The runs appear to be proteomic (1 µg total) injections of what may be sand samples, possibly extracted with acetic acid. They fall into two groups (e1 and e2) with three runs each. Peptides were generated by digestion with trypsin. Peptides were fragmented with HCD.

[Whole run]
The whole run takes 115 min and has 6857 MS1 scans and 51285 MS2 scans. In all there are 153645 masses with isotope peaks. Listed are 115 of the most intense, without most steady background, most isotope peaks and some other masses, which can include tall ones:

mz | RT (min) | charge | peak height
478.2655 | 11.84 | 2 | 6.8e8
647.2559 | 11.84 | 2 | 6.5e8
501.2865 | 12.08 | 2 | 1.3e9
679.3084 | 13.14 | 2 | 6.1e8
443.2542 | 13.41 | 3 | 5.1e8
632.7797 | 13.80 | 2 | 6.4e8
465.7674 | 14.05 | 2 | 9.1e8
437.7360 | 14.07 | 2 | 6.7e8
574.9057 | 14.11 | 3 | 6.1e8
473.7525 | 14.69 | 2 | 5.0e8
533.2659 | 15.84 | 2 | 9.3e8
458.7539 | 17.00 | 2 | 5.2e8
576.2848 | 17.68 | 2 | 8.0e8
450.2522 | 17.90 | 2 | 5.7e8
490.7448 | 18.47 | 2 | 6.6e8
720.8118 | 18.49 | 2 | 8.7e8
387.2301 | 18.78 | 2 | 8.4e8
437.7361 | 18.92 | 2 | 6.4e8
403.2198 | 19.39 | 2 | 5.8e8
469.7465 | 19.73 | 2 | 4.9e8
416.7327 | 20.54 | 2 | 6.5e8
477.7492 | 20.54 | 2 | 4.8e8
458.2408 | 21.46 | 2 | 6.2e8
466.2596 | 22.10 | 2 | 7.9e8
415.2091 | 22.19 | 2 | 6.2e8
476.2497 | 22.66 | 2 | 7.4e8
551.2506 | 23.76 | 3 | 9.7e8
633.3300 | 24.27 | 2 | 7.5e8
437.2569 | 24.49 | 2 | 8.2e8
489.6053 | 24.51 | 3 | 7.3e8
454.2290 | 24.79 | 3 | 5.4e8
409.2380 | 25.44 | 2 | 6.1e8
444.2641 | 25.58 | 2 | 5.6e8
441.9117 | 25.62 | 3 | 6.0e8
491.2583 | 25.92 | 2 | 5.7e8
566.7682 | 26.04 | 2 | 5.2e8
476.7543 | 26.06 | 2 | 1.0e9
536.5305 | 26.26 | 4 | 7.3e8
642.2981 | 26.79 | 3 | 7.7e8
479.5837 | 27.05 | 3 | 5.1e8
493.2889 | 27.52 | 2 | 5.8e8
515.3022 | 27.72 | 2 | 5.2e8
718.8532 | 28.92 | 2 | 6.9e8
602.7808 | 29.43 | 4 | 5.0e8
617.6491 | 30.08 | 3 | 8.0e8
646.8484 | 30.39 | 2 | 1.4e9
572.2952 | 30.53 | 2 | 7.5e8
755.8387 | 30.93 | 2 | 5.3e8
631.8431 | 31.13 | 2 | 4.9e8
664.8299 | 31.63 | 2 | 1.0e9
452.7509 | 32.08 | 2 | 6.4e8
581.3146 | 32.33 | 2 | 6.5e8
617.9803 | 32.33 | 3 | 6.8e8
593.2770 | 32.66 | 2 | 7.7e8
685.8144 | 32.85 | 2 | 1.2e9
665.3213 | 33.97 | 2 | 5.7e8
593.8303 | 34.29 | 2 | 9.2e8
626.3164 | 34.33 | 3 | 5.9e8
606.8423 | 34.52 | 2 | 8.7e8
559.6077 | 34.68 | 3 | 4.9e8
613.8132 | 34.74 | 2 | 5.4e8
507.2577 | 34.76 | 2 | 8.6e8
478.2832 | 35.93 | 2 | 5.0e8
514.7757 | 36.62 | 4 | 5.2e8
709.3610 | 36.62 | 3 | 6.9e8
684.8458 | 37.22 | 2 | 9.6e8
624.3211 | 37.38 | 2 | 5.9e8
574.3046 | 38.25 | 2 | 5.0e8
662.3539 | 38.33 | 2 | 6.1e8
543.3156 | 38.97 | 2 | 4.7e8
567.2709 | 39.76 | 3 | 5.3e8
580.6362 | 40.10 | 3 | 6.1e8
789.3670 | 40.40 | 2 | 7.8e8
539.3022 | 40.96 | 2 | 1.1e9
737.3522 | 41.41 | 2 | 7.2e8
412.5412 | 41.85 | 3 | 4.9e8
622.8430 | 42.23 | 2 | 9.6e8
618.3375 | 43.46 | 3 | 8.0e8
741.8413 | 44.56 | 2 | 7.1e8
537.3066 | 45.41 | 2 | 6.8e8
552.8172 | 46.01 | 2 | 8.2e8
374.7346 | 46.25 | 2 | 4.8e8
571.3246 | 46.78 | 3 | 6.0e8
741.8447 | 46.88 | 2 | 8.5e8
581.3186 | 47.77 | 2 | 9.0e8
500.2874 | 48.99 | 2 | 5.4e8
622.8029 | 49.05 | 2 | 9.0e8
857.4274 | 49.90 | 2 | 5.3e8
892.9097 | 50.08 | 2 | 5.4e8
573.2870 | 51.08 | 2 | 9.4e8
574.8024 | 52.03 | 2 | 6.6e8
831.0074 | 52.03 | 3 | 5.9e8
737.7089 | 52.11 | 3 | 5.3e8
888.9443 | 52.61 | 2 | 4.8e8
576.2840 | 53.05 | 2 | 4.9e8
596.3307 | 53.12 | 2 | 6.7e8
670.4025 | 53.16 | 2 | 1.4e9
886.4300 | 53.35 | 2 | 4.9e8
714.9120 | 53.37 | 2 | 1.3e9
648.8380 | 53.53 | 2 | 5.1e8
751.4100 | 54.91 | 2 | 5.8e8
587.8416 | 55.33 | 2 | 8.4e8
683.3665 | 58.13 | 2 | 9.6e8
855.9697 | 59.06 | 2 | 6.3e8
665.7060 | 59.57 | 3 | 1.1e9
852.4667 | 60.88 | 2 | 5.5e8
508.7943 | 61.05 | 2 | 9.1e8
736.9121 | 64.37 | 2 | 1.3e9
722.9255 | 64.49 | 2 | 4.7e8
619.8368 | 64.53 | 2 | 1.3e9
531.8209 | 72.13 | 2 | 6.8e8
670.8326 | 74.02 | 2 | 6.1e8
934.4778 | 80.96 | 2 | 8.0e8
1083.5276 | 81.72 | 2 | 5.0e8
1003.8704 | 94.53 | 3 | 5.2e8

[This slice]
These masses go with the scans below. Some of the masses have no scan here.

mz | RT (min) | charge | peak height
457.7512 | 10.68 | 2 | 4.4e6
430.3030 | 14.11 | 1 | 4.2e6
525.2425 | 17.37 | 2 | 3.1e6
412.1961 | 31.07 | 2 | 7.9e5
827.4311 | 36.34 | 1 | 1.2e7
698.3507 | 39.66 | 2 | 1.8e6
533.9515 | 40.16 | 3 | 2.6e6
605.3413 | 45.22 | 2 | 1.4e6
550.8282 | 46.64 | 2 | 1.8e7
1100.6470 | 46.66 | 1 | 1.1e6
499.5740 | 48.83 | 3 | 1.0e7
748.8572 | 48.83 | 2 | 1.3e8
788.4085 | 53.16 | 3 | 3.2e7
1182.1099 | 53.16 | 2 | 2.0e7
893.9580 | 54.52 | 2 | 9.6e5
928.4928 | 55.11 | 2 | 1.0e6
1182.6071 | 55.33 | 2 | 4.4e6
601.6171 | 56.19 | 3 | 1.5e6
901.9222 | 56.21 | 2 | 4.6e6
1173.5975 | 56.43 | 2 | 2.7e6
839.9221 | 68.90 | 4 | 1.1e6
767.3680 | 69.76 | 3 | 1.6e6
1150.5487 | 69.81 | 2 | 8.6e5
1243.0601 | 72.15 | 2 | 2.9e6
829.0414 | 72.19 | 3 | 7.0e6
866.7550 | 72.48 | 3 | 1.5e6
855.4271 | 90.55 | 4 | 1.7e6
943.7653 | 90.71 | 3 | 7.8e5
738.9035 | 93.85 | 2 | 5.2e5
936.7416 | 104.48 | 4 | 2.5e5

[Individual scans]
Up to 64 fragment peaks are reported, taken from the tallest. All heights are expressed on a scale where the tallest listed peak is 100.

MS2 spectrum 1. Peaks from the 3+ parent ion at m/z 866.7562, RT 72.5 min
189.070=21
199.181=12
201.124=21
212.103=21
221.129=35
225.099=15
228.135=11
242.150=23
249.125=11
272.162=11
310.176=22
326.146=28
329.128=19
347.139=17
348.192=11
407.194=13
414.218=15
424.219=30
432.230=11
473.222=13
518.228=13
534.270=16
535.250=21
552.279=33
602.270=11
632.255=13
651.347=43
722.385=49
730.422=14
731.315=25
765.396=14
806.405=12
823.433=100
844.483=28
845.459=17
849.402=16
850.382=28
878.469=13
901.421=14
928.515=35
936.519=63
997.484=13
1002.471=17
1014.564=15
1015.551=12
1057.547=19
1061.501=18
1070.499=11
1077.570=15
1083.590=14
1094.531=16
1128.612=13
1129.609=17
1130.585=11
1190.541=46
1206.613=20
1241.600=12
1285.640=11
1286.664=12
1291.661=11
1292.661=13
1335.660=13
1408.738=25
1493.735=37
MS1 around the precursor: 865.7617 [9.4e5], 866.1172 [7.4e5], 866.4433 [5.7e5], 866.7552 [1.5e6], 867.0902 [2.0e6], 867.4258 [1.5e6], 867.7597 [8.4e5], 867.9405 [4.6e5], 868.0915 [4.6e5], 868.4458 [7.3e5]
Rank 1: GMTGIVMSHFEPNNFLTAVQNYK (99%)
Fragment ions: 189.070 = b2 | 212.103 = internal PN | 225.099 = internal SH | 228.135 = internal VQ | 272.162 = internal TGI | 310.176 = y2 | 326.146 = internal PNN | 329.128 = b4-H2O | 347.139 = b4 | 407.194 = y3-NH3 | 424.219 = y3 | 534.270 = y4-H2O | 535.250 = y4-NH3 | 552.279 = y4 | 651.347 = y5 | 722.385 = y6 | 806.405 = y7-NH3 | 823.433 = y7 | 936.519 = y8 | 1061.501 = b10 | 1083.590 = y9 | 1190.541 = b11 | 1408.738 = y12

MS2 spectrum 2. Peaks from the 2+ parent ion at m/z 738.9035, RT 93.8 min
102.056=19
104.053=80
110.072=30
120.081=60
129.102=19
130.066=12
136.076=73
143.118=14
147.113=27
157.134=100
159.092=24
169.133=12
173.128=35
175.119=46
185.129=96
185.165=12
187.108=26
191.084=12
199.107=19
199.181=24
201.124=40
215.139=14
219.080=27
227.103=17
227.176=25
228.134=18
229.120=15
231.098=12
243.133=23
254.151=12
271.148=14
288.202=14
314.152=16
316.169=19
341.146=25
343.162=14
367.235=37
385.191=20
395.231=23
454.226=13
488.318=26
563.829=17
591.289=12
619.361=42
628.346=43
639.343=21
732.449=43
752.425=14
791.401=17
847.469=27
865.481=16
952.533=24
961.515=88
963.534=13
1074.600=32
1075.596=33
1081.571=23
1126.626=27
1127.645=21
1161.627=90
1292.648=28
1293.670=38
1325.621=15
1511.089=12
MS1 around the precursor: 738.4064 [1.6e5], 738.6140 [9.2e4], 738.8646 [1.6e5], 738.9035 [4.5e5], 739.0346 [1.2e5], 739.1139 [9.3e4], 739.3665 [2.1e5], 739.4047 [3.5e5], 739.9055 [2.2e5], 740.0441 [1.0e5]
Rank 1: ALMSLNDLMSLLR (99%)
Fragment ions: 104.053 = imm M | 157.134 = a2 | 173.128 = internal SL-CO | 175.119 = y1 | 185.129 = b2 | 191.084 = internal MS-CO | 199.181 = internal LL-CO | 201.124 = internal SL | 219.080 = internal MS | 227.176 = internal LL | 228.134 = internal LN | 229.120 = internal DL | 288.202 = y2 | 316.169 = b3 | 343.162 = internal LND | 385.191 = b4-H2O | 488.318 = y4 | 619.361 = y5 | 732.449 = y6 | 847.469 = y7 | 961.515 = y8 | 1074.600 = y9 | 1075.596 = y9 iso1 | 1161.627 = y10 | 1292.648 = y11

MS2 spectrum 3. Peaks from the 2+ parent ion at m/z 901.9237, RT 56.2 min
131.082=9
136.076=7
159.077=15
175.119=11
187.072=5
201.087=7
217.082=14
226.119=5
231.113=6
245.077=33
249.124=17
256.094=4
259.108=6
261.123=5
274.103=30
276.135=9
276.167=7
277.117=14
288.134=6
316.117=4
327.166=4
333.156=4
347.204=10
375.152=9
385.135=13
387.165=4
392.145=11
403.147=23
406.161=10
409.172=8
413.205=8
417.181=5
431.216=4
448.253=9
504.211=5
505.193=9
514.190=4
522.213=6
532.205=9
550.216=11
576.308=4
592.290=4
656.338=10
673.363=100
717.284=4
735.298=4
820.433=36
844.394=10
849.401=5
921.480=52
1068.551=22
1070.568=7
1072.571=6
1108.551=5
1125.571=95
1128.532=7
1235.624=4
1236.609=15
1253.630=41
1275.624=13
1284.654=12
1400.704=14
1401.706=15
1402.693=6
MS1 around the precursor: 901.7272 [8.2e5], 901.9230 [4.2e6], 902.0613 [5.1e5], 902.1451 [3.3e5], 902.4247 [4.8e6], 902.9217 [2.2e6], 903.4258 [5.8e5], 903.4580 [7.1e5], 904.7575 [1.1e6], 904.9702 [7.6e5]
Rank 1: SADEFQGFTFPQTATR (99%)
Fragment ions: 131.082 = a2 | 159.077 = b2 | 175.119 = y1 | 187.072 = internal AD | 217.082 = internal DE-CO | 226.119 = internal PQ | 231.113 = internal FT-H2O | 245.077 = internal DE | 249.124 = internal FT | 256.094 = b3-H2O | 259.108 = internal EF-H2O | 274.103 = b3 | 276.135 = internal FQ | 276.167 = y2 | 277.117 = internal EF | 316.117 = internal ADE | 327.166 = internal PQT | 333.156 = internal FQG | 347.204 = y3 | 375.152 = a4 | 385.135 = b4-H2O | 392.145 = internal DEF | 403.147 = b4 | 448.253 = y4 | 532.205 = b5-H2O | 550.216 = b5 | 576.308 = y5 | 656.338 = y6-NH3 | 673.363 = y6 | 717.284 = b7-H2O | 735.298 = b7 | 820.433 = y7 | 849.401 = y15-H2O++ | 921.480 = y8 | 1068.551 = y9 | 1108.551 = y10-NH3 | 1125.571 = y10 | 1235.624 = y11-H2O | 1236.609 = y11-NH3 | 1253.630 = y11 | 1400.704 = y12 | 1401.706 = y12 iso1

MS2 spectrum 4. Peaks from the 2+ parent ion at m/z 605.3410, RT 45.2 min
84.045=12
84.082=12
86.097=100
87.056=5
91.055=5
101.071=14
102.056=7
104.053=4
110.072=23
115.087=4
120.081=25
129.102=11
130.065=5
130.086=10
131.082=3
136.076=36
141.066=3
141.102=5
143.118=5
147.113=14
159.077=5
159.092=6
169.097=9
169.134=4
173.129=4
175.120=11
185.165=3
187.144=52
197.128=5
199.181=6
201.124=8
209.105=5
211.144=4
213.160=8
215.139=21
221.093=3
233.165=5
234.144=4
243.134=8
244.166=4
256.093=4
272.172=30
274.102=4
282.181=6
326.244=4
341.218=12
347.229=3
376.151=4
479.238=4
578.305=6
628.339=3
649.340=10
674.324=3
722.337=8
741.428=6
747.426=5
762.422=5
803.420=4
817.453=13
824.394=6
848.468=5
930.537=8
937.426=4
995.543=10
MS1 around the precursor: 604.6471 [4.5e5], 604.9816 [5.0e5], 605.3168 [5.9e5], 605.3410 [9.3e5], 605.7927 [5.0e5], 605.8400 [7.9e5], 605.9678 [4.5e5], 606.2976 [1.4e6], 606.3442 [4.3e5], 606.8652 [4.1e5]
Rank 1: TIFTSEALISK (99%)
Fragment ions: 84.045 = imm E-H2O | 84.082 = imm K-NH3 | 86.097 = imm L/I | 102.056 = imm E | 120.081 = imm F | 129.102 = y1-H2O | 130.086 = y1-NH3 | 147.113 = y1 | 187.144 = a2 | 197.128 = b2-H2O | 215.139 = b2 | 234.144 = y2 | 347.229 = y3 | 747.426 = y7 | 848.468 = y8 | 995.543 = y9

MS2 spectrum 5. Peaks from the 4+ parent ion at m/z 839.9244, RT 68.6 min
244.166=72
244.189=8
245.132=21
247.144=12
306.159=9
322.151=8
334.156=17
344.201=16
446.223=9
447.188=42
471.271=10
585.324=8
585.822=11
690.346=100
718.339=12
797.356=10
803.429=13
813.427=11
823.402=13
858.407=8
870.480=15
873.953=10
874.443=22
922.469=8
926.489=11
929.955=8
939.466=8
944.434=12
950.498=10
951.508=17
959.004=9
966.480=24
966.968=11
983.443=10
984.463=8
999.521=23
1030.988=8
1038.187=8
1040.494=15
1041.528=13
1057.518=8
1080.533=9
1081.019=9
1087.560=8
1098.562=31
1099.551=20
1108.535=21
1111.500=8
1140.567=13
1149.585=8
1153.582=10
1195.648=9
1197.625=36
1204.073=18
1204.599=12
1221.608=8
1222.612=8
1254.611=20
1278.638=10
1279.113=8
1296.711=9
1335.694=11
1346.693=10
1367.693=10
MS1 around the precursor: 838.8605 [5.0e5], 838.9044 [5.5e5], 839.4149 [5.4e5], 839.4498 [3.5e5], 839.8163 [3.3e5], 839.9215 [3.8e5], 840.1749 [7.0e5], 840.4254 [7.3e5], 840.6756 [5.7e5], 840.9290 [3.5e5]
Rank 1: FVTQLHSLDGVVEGQPSHFEAQFIPFSDPK (90%)
Fragment ions: 244.166 = y2 | 247.144 = b2 | 322.151 = internal PSH | 446.223 = y4 | 447.188 = internal PFSD | 690.346 = y6 | 803.429 = y7 | 813.427 = b7 | 950.498 = y8 | 966.480 = b18++ | 1030.988 = y18++ | 1041.528 = b9 | 1080.533 = y19++ | 1098.562 = b10 | 1149.585 = y10 | 1197.625 = b11 | 1204.073 = b22++ | 1278.638 = y11 | 1296.711 = b12

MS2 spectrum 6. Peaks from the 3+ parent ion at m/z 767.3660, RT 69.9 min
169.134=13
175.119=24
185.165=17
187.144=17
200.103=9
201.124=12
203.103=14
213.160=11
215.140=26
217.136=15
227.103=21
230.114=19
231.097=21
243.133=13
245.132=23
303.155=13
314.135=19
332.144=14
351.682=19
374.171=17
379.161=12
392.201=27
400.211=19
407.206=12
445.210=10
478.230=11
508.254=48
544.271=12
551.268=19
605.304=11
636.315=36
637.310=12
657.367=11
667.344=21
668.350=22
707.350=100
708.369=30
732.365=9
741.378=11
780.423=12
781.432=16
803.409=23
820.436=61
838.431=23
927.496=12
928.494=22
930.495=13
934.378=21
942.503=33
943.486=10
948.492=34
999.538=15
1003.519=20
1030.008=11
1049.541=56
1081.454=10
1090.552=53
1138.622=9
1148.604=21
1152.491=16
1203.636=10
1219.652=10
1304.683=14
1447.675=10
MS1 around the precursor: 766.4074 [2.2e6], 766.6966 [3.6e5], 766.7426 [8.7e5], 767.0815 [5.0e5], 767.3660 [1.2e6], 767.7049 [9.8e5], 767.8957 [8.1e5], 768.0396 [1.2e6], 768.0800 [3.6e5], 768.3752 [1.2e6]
Rank 1: ASYGVDDPEFAVTQLAQTTMR (99%)
Fragment ions: 175.119 = y1 | 374.171 = internal PEF | 379.161 = b4 | 407.206 = y3 | 445.210 = internal PEFA | 478.230 = b5 | 508.254 = y4 | 636.315 = y5 | 707.350 = y6 | 803.409 = y7-NH3 | 820.436 = y7 | 934.378 = b9 | 948.492 = y8 | 1049.541 = y9 | 1081.454 = b10 | 1148.604 = y10 | 1152.491 = b11 | 1219.652 = y11

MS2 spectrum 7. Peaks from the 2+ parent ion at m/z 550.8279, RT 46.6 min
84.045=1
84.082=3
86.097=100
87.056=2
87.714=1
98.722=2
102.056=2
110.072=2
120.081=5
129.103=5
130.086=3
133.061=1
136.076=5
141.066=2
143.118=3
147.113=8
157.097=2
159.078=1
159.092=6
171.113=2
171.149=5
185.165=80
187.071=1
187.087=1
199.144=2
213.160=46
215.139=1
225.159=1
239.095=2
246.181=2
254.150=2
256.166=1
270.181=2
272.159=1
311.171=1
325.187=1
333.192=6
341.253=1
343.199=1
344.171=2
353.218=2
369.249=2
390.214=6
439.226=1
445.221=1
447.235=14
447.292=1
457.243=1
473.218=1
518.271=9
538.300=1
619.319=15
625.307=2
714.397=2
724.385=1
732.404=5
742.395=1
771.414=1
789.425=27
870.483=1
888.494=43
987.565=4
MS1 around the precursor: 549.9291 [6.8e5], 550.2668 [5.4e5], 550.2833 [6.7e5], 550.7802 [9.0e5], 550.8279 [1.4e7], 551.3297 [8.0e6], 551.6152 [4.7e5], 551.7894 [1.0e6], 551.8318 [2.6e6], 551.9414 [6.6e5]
Rank 1: IVVGLTAGGWK (99%)
Fragment ions: 84.082 = imm K-NH3 | 86.097 = imm L/I | 129.103 = y1-H2O | 130.086 = y1-NH3 | 143.118 = internal GL-CO | 147.113 = y1 | 157.097 = internal VG | 159.092 = imm W | 171.113 = internal GL | 171.149 = internal VV-CO | 185.165 = a2 | 199.144 = internal VV | 213.160 = b2 | 215.139 = internal LT | 254.150 = internal GLT-H2O | 256.166 = internal VVG | 270.181 = internal VGL | 272.159 = internal GLT | 333.192 = y2 | 341.253 = a4 | 343.199 = internal GLTA | 369.249 = b4 | 390.214 = y3 | 447.235 = y4 | 518.271 = y5 | 619.319 = y6 | 714.397 = y7-H2O | 732.404 = y7 | 771.414 = y8-H2O | 789.425 = y8 | 870.483 = y9-H2O | 888.494 = y9 | 987.565 = y10

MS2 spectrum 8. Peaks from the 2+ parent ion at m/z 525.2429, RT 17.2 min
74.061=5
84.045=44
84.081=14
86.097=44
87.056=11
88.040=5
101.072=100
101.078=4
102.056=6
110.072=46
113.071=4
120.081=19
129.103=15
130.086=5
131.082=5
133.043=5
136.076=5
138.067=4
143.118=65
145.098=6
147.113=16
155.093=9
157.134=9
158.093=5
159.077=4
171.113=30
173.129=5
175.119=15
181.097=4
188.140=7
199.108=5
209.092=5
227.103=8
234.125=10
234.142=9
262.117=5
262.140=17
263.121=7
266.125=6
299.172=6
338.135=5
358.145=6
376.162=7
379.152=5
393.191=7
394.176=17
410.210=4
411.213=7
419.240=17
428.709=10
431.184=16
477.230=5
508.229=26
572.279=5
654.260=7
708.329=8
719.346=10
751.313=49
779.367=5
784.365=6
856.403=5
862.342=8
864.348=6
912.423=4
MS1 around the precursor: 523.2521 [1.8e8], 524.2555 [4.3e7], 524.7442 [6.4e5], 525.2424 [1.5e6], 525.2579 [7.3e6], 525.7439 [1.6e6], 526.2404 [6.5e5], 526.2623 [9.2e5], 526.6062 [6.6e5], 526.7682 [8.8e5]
Rank 1: GLQPEMC[Carbamidomethyl]SK (99%)
Fragment ions: 84.045 = imm E-H2O | 84.081 = imm K-NH3 | 86.097 = imm L/I | 101.072 = imm Q | 102.056 = imm E | 129.103 = y1-H2O | 130.086 = y1-NH3 | 133.043 = imm C(cam) | 143.118 = a2 | 147.113 = y1 | 171.113 = b2 | 299.172 = b3 | 358.145 = internal PEM | 376.162 = y6++ | 394.176 = y3 | 431.184 = y7-H2O++ | 654.260 = y5 | 751.313 = y6 | 862.342 = y7-NH3

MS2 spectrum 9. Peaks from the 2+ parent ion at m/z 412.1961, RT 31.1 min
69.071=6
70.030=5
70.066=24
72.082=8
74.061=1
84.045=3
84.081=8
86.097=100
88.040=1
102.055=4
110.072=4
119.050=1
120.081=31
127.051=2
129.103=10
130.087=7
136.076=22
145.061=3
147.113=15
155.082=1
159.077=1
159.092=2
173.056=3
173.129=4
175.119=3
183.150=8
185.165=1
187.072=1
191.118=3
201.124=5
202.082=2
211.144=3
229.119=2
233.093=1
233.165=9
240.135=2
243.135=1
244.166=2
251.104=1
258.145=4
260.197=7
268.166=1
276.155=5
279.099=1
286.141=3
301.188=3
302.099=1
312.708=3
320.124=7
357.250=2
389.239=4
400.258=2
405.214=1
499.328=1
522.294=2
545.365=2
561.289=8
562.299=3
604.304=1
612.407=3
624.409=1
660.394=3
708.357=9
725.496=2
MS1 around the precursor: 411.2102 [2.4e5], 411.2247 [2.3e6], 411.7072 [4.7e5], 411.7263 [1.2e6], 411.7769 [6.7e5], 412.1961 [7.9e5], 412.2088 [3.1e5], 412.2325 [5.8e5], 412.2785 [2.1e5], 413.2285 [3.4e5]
Rank 1: DGFDLEK (99%)
Fragment ions: 84.045 = imm E-H2O | 84.081 = imm K-NH3 | 86.097 = imm L/I | 88.040 = a1 | 102.055 = imm E | 120.081 = imm F | 129.103 = y1-H2O | 130.087 = y1-NH3 | 145.061 = a2 | 147.113 = y1 | 173.056 = b2 | 201.124 = internal DL-CO | 229.119 = internal DL | 243.135 = internal LE | 258.145 = y2-H2O | 276.155 = y2 | 320.124 = b3 | 389.239 = y3 | 708.357 = y6

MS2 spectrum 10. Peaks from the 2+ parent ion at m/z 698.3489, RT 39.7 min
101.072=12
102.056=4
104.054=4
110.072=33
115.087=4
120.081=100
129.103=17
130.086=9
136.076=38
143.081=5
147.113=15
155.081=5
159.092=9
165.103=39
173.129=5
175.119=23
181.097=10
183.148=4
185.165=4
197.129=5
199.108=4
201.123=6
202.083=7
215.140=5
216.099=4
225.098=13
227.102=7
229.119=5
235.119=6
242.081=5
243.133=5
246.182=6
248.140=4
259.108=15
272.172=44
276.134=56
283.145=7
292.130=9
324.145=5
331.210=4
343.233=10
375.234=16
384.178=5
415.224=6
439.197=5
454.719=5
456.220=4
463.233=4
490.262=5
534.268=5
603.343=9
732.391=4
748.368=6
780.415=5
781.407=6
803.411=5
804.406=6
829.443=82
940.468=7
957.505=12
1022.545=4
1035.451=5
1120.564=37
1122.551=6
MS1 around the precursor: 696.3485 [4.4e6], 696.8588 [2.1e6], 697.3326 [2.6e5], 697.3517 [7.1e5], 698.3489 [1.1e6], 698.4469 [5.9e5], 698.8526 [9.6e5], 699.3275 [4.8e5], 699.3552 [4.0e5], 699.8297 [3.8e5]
Rank 1: FQYQPEIDTVR (99%)
Fragment ions: 101.072 = imm Q | 102.056 = imm E | 120.081 = imm F | 136.076 = imm Y | 173.129 = internal TV-CO | 175.119 = y1 | 199.108 = internal PE-CO | 201.123 = internal TV | 215.140 = internal EI-CO | 227.102 = internal PE | 229.119 = internal ID | 243.133 = internal EI | 248.140 = a2 | 259.108 = b2-NH3 | 276.134 = b2 | 292.130 = internal QY | 375.234 = y3 | 415.224 = y7++ | 439.197 = b3 | 490.262 = y4 | 603.343 = y5 | 732.391 = y6 | 829.443 = y7 | 940.468 = y8-NH3 | 957.505 = y8 | 1120.564 = y9

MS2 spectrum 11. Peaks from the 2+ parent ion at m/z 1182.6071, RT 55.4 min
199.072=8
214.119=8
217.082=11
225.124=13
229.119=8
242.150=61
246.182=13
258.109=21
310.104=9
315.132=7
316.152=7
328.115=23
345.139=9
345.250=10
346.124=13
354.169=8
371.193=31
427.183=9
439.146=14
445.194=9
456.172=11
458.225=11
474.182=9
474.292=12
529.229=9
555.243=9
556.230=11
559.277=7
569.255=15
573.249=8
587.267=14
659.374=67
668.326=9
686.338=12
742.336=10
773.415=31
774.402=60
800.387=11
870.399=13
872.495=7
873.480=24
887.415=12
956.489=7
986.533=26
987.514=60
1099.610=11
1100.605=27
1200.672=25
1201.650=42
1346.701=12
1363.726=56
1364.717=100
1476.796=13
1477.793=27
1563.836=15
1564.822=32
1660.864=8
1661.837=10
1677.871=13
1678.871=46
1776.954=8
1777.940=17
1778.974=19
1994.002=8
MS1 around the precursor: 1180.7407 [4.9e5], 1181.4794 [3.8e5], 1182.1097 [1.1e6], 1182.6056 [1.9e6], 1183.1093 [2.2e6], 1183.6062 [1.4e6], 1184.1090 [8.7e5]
Rank 1: LQESEVNSIYTLNVN[Deamidated]GQEVVK (95%)
Fragment ions: 199.072 = internal ES-H2O | 214.119 = internal VN | 217.082 = internal ES | 225.124 = b2-NH3 | 229.119 = internal EV | 242.150 = b2 | 246.182 = y2 | 258.109 = internal QE | 315.132 = internal GQE | 316.152 = internal SEV | 328.115 = internal ESE-H2O | 345.139 = internal QES | 345.250 = y3 | 346.124 = internal ESE | 354.169 = b3-NH3 | 371.193 = b3 | 445.194 = internal ESEV | 458.225 = b4 | 474.182 = internal QESE | 474.292 = y4 | 559.277 = a5 | 569.255 = b5-H2O | 587.267 = b5 | 659.374 = y6 | 668.326 = b6-H2O | 686.338 = b6 | 774.402 = y7 | 800.387 = b7 | 870.399 = b8-NH3 | 873.480 = y8 | 887.415 = b8 | 987.514 = y9 | 1100.605 = y10 | 1201.650 = y11 | 1346.701 = y12-H2O | 1364.717 = y12 | 1477.793 = y13 | 1564.822 = y14 | 1660.864 = y15-H2O | 1661.837 = y15-NH3 | 1678.871 = y15 | 1777.940 = y16 | 1994.002 = y18

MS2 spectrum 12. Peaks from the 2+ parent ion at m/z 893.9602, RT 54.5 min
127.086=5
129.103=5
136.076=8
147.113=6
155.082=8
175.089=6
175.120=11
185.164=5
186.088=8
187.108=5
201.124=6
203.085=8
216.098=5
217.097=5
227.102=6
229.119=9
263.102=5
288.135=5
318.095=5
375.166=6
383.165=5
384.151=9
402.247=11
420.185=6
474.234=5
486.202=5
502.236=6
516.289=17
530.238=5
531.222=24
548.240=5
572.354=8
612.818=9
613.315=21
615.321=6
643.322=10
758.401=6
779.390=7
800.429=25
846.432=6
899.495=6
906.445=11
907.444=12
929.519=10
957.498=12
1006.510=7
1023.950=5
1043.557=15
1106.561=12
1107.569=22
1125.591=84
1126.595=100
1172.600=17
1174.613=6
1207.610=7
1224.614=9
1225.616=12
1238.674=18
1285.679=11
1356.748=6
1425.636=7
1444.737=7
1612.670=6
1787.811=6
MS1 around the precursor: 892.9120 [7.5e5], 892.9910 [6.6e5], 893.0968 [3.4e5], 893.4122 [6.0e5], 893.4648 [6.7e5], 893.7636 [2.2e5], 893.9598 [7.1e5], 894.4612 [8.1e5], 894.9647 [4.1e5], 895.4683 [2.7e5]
Rank 1: AMVEAIENGATQGIGLGR (99%)
Fragment ions: 175.089 = a2 | 175.120 = y1 | 203.085 = b2 | 402.247 = y4 | 502.236 = b5 | 572.354 = y6 | 615.321 = b6 | 929.519 = y10 | 1043.557 = y11 | 1172.600 = y12 | 1285.679 = y13 | 1356.748 = y14
Probably co-isolated: QSANFLPEVPETQLGR, 2+, precursor 893.46. Ions: 216.098 = b2 | 800.429 = y7 | 899.495 = y8 | 1125.591 = y10 | 1238.674 = y11

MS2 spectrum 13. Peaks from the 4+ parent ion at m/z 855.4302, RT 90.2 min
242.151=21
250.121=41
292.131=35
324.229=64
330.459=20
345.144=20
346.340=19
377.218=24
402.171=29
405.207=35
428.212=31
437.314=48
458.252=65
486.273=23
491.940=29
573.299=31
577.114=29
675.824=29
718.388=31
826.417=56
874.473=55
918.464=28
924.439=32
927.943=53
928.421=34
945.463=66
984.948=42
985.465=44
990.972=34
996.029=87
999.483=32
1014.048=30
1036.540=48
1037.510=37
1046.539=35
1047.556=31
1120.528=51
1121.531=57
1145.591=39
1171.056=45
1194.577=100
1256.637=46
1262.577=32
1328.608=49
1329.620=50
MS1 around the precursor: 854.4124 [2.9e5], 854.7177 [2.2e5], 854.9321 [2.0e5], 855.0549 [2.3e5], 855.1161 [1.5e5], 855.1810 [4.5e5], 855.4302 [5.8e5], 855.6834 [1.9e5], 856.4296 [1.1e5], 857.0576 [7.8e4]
Rank 1: NPPILILDEATSALDSHSEHMVQEALNNVMK picked at isotope +2 (85%) or something unlisted (15%)
Fragment ions: 292.131 = b3-NH3 | 324.229 = internal PIL | 377.218 = y3 | 405.207 = b4-NH3 | 428.212 = internal VQEA | 437.314 = internal PILI | 573.299 = y10++ | 718.388 = y6 | 826.417 = y30++++ | 918.464 = y8 | 984.948 = y17++ | 1046.539 = y9 | 1120.528 = y20++ | 1145.591 = y10 | 1171.056 = y21++ | 1262.577 = y23-NH3++ | 1328.608 = y24++

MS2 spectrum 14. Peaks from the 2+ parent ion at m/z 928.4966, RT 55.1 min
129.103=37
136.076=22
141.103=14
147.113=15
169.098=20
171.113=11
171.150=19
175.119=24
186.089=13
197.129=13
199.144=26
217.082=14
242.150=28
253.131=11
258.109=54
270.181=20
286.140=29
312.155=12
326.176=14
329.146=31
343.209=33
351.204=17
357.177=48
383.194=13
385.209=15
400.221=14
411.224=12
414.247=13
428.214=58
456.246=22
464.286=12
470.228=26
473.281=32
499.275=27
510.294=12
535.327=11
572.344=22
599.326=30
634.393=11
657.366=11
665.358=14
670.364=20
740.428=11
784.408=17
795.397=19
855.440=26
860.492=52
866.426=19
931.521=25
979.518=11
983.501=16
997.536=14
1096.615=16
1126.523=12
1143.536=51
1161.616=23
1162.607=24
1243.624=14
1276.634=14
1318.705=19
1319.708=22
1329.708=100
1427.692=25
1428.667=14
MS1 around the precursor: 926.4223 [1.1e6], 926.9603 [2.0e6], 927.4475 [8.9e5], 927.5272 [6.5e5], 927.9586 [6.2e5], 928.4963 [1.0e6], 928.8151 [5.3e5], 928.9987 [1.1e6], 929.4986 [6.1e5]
Rank 1: VVADAAPATEAPEVALFGK (99%)
Fragment ions: 129.103 = y1-H2O | 147.113 = y1 | 171.150 = a2 | 199.144 = b2 | 258.109 = internal ADA | 270.181 = b3 | 286.140 = internal VAD | 329.146 = internal ADAA | 351.204 = y3 | 357.177 = internal VADA | 385.209 = b4 | 456.246 = b5 | 464.286 = y4 | 470.228 = internal PATEA | 510.294 = internal PEVAL | 535.327 = y5 | 634.393 = y6 | 657.366 = internal PEVALF | 665.358 = y13++ | 860.492 = y8 | 931.521 = y9 | 1161.616 = y11 | 1329.708 = y13

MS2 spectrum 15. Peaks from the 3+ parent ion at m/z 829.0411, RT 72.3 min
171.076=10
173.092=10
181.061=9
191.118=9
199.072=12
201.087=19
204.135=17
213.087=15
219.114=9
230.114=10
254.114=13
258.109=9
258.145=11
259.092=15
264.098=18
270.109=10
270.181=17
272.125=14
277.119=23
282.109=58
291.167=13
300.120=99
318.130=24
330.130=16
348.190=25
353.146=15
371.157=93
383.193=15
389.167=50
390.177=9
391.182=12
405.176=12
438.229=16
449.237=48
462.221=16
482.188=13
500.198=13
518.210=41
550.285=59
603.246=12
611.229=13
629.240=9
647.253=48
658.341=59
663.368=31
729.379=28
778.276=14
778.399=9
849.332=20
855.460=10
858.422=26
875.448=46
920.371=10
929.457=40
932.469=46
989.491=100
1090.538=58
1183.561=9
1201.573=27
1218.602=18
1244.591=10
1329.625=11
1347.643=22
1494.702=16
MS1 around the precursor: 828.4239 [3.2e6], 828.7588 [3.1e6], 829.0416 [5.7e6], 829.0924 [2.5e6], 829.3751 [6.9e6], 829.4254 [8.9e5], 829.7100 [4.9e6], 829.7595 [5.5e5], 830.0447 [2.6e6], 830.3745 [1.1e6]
Rank 1: [Acetyl]-SSTAEEMAAAFEQTGGPDLTTGSGK (99%)
Fragment ions: 173.092 = internal TA | 191.118 = internal AF-CO | 199.072 = b2-H2O | 201.087 = internal AE | 204.135 = y2 | 213.087 = internal PD | 219.114 = internal AF | 230.114 = internal QT | 258.109 = internal EQ | 259.092 = internal EE | 270.109 = internal GPD | 277.119 = internal FE | 291.167 = y3 | 300.120 = b3-H2O | 318.130 = b3 | 330.130 = internal AEE | 348.190 = y4 | 371.157 = b4-H2O | 383.193 = internal GPDL | 389.167 = b4 | 405.176 = internal FEQ | 438.229 = y9++ | 449.237 = y5 | 500.198 = b5-H2O | 518.210 = b5 | 550.285 = y6 | 629.240 = b6-H2O | 647.253 = b6 | 663.368 = y7 | 778.399 = y8 | 849.332 = b8 | 858.422 = y9-NH3 | 875.448 = y9 | 920.371 = b9 | 932.469 = y10 | 989.491 = y11 | 1090.538 = y12 | 1201.573 = y13-NH3 | 1218.602 = y13 | 1329.625 = y14-H2O | 1347.643 = y14 | 1494.702 = y15

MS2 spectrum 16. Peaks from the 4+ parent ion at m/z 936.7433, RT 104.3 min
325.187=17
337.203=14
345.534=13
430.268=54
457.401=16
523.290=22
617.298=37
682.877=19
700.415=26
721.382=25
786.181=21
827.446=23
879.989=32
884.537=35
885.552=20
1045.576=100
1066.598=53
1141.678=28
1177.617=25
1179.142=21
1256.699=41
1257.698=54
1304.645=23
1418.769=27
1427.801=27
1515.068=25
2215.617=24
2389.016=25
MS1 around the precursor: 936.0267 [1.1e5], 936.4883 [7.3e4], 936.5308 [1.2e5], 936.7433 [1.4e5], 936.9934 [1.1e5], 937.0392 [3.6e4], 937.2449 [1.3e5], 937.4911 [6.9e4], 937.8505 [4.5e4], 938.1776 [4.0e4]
Rank 1: KIEDMPISAVGSDVLATIEDQILQMPVQYQPSVK picked at isotope +1 (60%) or something unlisted (40%)
Fragment ions: 325.187 = internal PVQ | 430.268 = y4 | 523.290 = y9++ | 617.298 = b5 | 721.382 = y6 | 827.446 = b7 | 1045.576 = y9 | 1304.645 = y11

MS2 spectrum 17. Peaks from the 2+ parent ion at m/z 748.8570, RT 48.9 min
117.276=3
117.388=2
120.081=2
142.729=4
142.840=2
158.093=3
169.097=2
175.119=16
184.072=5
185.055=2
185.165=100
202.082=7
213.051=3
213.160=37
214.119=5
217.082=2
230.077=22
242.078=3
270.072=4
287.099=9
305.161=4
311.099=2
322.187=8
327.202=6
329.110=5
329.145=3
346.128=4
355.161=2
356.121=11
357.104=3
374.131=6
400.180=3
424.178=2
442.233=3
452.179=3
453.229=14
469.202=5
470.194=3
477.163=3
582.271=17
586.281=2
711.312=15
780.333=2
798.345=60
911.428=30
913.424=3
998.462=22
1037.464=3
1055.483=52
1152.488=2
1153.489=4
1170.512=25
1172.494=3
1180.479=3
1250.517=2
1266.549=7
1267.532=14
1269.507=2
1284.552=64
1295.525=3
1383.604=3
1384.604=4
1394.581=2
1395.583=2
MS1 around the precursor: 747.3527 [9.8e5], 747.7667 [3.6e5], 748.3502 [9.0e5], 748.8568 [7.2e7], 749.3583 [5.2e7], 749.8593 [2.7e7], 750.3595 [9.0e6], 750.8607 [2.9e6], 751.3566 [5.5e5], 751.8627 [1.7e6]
Rank 1: LVNDGSLSEEMFR (99%)
Fragment ions: 120.081 = imm F | 158.093 = y1-NH3 | 175.119 = y1 | 185.165 = a2 | 202.082 = internal ND-CO | 213.160 = b2 | 214.119 = internal VN | 217.082 = internal SE | 230.077 = internal ND | 287.099 = internal NDG | 305.161 = y2-NH3 | 322.187 = y2 | 327.202 = b3 | 329.145 = internal VND | 374.131 = internal NDGS | 442.233 = b4 | 453.229 = y3 | 477.163 = internal SEEM | 582.271 = y4 | 586.281 = b6 | 711.312 = y5 | 780.333 = y6-H2O | 798.345 = y6 | 911.428 = y7 | 998.462 = y8 | 1037.464 = y9-H2O | 1055.483 = y9 | 1153.489 = y10-NH3 | 1170.512 = y10 | 1266.549 = y11-H2O | 1267.532 = y11-NH3 | 1284.552 = y11

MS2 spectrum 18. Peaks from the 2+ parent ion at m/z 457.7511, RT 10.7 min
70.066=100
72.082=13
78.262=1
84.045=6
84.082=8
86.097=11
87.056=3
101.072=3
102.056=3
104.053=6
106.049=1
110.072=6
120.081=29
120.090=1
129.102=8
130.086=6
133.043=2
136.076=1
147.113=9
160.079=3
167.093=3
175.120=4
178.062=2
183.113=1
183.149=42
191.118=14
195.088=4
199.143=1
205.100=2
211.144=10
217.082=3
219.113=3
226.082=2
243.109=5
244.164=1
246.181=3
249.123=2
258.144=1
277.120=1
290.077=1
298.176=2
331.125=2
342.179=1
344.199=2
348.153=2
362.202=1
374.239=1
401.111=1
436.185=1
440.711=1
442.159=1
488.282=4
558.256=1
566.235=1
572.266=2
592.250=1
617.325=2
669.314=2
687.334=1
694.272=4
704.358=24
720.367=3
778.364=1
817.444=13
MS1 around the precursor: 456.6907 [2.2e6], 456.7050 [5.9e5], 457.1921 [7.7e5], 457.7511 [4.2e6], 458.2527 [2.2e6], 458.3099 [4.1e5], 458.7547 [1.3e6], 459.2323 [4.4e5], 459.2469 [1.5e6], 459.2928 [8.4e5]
Rank 1: PLSENQVK (99%)
Fragment ions: 70.066 = imm P | 72.082 = imm V | 84.045 = imm E-H2O | 84.082 = imm K-NH3 | 86.097 = imm L/I | 87.056 = imm N | 101.072 = imm Q | 102.056 = imm E | 129.102 = y1-H2O | 130.086 = y1-NH3 | 147.113 = y1 | 183.149 = a2 | 211.144 = b2 | 217.082 = internal SE | 243.109 = internal NQ | 246.181 = y2 | 298.176 = b3 | 331.125 = internal SEN | 342.179 = internal NQV | 374.239 = y3 | 488.282 = y4 | 617.325 = y5 | 669.314 = b6 | 687.334 = y6-NH3 | 704.358 = y6 | 817.444 = y7

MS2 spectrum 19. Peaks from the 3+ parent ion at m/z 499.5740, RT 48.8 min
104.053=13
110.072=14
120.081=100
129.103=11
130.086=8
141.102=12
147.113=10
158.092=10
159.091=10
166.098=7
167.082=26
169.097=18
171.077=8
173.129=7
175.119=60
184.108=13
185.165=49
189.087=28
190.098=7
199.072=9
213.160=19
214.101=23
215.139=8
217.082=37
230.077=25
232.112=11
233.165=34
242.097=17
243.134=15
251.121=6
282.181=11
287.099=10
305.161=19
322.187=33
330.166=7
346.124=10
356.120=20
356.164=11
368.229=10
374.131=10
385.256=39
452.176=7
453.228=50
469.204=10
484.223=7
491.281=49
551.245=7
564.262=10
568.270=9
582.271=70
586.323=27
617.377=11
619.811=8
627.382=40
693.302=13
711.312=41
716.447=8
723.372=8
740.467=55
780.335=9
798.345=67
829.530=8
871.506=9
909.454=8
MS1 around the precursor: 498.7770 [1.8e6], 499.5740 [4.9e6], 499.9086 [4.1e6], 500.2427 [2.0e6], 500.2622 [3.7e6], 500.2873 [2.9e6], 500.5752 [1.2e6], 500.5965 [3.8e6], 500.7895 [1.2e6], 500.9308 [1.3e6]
The same neutral mass as scan 17, in a different charge state and at about the same time. Shared peaks include scan 17's b2, y1, y2, y3, y4, y5 and y6.
Rank 1: LVNDGSLSEEMFR (99%)
Fragment ions: 104.053 = imm M | 120.081 = imm F | 158.092 = y1-NH3 | 175.119 = y1 | 185.165 = a2 | 189.087 = internal SE-CO | 199.072 = internal SE-H2O | 213.160 = b2 | 217.082 = internal SE | 230.077 = internal ND | 287.099 = internal NDG | 305.161 = y2-NH3 | 322.187 = y2 | 330.166 = internal LSE | 346.124 = internal SEE | 356.164 = y5++ | 374.131 = internal NDGS | 453.228 = y3 | 564.262 = y4-H2O | 568.270 = b6-H2O | 582.271 = y4 | 693.302 = y5-H2O | 711.312 = y5 | 780.335 = y6-H2O | 798.345 = y6
Probably co-isolated: QMLELPLR, 2+, precursor 500.29. Ions: 385.256 = y3 | 627.382 = y5 | 740.467 = y6 | 871.506 = y7

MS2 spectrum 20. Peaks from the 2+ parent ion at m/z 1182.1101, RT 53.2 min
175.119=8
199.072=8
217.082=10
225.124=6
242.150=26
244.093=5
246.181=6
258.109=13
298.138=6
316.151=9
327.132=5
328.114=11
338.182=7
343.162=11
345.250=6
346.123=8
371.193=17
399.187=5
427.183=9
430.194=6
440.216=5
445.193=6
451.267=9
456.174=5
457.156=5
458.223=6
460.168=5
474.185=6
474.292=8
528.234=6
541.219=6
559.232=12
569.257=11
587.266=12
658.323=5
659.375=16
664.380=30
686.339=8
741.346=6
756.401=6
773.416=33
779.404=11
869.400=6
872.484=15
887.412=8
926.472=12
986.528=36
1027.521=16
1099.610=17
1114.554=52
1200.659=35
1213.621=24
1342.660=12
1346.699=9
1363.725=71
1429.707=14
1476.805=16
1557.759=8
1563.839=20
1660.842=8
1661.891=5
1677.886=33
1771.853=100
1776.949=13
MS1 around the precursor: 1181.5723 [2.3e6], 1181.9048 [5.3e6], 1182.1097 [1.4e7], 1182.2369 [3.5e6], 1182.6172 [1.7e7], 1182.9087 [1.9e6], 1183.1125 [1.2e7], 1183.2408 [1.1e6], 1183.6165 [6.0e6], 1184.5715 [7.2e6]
Relative to scan 11, the neutral mass is about 0.99 Da lighter. The peaks in common include scan 11's b4, b5, b6, b8, y2, y3, y4 and y6. Shifted by that mass: scan 11's y7 to 773.416, y8 to 872.484, y9 to 986.528, y10 to 1099.610, y11 to 1200.659.
Rank 1: LQESEVNSIYTLNVNGQEVVK (99%)
Fragment ions: 199.072 = internal ES-H2O | 217.082 = internal ES | 225.124 = b2-NH3 | 242.150 = b2 | 246.181 = y2 | 258.109 = internal QE | 298.138 = internal SEV-H2O | 316.151 = internal SEV | 328.114 = internal ESE-H2O | 343.162 = internal EVN | 345.250 = y3 | 346.123 = internal ESE | 371.193 = b3 | 430.194 = internal SEVN | 440.216 = b4-H2O | 445.193 = internal ESEV | 458.223 = b4 | 474.185 = internal QESE | 474.292 = y4 | 569.257 = b5-H2O | 587.266 = b5 | 659.375 = y6 | 686.339 = b6 | 773.416 = y7 | 869.400 = b8-H2O | 872.484 = y8 | 887.412 = b8 | 986.528 = y9 | 1099.610 = y10 | 1200.659 = y11 | 1346.699 = y12-NH3 | 1363.725 = y12 | 1476.805 = y13 | 1563.839 = y14 | 1660.842 = y15-NH3 | 1677.886 = y15 | 1776.949 = y16

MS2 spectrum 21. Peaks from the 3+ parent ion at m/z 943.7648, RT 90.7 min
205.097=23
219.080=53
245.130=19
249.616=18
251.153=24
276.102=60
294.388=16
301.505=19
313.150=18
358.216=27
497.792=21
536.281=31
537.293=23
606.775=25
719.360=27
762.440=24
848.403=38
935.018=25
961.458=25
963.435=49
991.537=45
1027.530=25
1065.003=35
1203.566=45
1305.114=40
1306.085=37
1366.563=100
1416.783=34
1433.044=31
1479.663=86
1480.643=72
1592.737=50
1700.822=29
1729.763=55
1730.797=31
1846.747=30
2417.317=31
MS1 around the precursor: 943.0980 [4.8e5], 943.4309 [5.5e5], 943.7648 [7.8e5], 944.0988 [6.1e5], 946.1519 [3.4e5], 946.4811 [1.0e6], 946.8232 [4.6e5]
Rank 1: SMGFN[Deamidated]YGDILHIINSSDDEWWTAR picked at isotope +1 (45%) or SMGFNYGDILHIINSSDDEWWTAR picked at isotope +2 (40%) or something unlisted (15%)
The 1 Da shift has two readings: isotope or deamidation.
Fragment ions under the best match: 205.097 = internal GF | 219.080 = b2 | 276.102 = b3 | 719.360 = y5 | 848.403 = y6 | 963.435 = y7 | 1203.566 = y20++ | 1366.563 = y11 | 1479.663 = y12 | 1592.737 = y13 | 1729.763 = y14

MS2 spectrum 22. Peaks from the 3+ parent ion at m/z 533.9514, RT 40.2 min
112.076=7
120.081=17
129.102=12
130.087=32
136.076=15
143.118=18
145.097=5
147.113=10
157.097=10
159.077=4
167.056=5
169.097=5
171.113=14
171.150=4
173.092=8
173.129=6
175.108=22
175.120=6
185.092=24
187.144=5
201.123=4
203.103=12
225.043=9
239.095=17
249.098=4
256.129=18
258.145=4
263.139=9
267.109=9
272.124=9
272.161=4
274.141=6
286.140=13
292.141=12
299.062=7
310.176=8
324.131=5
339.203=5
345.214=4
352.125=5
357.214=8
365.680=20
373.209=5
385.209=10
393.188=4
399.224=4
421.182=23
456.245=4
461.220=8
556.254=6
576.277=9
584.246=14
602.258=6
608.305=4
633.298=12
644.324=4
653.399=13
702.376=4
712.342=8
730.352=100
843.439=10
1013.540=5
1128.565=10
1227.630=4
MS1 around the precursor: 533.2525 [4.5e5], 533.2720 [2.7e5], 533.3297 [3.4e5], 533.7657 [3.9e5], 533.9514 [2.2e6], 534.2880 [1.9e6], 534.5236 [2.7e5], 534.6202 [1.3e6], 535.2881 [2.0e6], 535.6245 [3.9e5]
Rank 1: TTAVVDGLIPGHEYK (99%)
Fragment ions: 129.102 = y1-H2O | 130.087 = y1-NH3 | 136.076 = imm Y | 143.118 = internal AV-CO | 145.097 = internal TA-CO | 147.113 = y1 | 171.113 = internal AV | 173.092 = internal TA | 175.108 = a2 | 185.092 = b2-H2O | 203.103 = b2 | 249.098 = internal HE-H2O | 256.129 = b3-H2O | 267.109 = internal HE | 272.124 = internal VDG | 272.161 = internal TAV | 274.141 = b3 | 286.140 = internal DGL | 292.141 = internal PGH | 310.176 = y2 | 324.131 = internal GHE | 345.214 = a4 | 365.680 = y6++ | 373.209 = b4 | 385.209 = internal AVVD | 399.224 = internal DGLI | 421.182 = internal PGHE | 576.277 = y4 | 584.246 = internal PGHEY | 633.298 = y5 | 644.324 = b7 | 712.342 = y6-H2O | 730.352 = y6 | 843.439 = y7 | 1013.540 = y9 | 1128.565 = y10 | 1227.630 = y11

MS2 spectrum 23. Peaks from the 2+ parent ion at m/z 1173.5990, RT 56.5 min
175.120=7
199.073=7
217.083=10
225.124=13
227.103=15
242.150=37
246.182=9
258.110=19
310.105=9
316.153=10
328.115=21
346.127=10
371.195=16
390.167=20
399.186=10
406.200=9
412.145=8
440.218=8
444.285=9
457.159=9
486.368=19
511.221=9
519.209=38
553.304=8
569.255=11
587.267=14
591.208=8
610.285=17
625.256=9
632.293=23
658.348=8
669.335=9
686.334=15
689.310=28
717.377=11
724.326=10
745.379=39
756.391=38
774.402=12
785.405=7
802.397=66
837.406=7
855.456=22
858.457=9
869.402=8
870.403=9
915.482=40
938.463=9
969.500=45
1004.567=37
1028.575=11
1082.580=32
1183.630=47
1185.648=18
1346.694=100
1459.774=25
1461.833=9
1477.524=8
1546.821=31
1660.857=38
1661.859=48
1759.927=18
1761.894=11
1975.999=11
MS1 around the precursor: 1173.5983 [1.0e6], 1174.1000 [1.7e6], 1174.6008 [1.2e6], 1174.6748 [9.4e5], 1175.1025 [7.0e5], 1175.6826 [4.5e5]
Compared with scan 20, the neutral mass is about 17.02 Da lighter. Recurring here: scan 20's b2, b3, b5, b6 and y2. Shifted by that mass: that scan's y7 to 756.391, y8 to 855.456, y9 to 969.500, y10 to 1082.580, y11 to 1183.630.
Rank 1: LQESEVNSIYTLNVN[Ammonia-loss]GQEVVK (50%) or LQESEVNSIYTLNVNGQ[Ammonia-loss]EVVK (20%) or something unlisted (30%)
The doubt is over which residue is modified.
Fragment ions under the best match: 199.073 = internal ES-H2O | 217.083 = internal ES | 225.124 = b2-NH3 | 242.150 = b2 | 246.182 = y2 | 258.110 = internal QE | 316.153 = internal SEV | 328.115 = internal ESE-H2O | 346.127 = internal ESE | 371.195 = b3 | 412.145 = internal N[Ammonia-loss]GQE | 440.218 = b4-H2O | 569.255 = b5-H2O | 587.267 = b5 | 686.334 = b6 | 756.391 = y7 | 855.456 = y8 | 869.402 = b8-H2O | 870.403 = b8-H2O iso1 | 969.500 = y9 | 1082.580 = y10 | 1183.630 = y11 | 1346.694 = y12 | 1459.774 = y13 | 1546.821 = y14 | 1660.857 = y15 | 1661.859 = y15 iso1 | 1759.927 = y16 | 1975.999 = y18

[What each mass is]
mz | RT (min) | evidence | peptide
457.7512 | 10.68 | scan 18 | PLSENQVK
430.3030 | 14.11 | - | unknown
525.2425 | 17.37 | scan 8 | GLQPEMC[Carbamidomethyl]SK
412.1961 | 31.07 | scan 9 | DGFDLEK
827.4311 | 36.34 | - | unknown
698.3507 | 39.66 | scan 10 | FQYQPEIDTVR
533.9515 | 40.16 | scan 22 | TTAVVDGLIPGHEYK
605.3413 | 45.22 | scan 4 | TIFTSEALISK
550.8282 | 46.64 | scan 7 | IVVGLTAGGWK
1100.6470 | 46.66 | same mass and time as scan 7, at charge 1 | IVVGLTAGGWK
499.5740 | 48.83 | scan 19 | LVNDGSLSEEMFR
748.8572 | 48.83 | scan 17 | LVNDGSLSEEMFR
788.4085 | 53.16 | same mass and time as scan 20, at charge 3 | LQESEVNSIYTLNVNGQEVVK
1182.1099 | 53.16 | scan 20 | LQESEVNSIYTLNVNGQEVVK
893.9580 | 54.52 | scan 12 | AMVEAIENGATQGIGLGR
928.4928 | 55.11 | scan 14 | VVADAAPATEAPEVALFGK
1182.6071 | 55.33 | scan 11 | LQESEVNSIYTLNVN[Deamidated]GQEVVK
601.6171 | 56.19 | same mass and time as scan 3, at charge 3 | SADEFQGFTFPQTATR
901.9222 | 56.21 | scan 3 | SADEFQGFTFPQTATR
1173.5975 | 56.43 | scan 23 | LQESEVNSIYTLNVN[Ammonia-loss]GQEVVK (uncertain)
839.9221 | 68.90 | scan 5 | FVTQLHSLDGVVEGQPSHFEAQFIPFSDPK
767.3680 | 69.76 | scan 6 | ASYGVDDPEFAVTQLAQTTMR
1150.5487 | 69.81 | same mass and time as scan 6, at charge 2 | ASYGVDDPEFAVTQLAQTTMR
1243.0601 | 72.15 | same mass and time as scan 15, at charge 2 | [Acetyl]-SSTAEEMAAAFEQTGGPDLTTGSGK
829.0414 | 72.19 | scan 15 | [Acetyl]-SSTAEEMAAAFEQTGGPDLTTGSGK
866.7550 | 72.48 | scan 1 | GMTGIVMSHFEPNNFLTAVQNYK
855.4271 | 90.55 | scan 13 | NPPILILDEATSALDSHSEHMVQEALNNVMK picked at isotope +2
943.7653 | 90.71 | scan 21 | SMGFN[Deamidated]YGDILHIINSSDDEWWTAR picked at isotope +1 (uncertain)
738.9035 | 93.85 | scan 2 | ALMSLNDLMSLLR
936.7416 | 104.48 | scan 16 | KIEDMPISAVGSDVLATIEDQILQMPVQYQPSVK picked at isotope +1 (uncertain)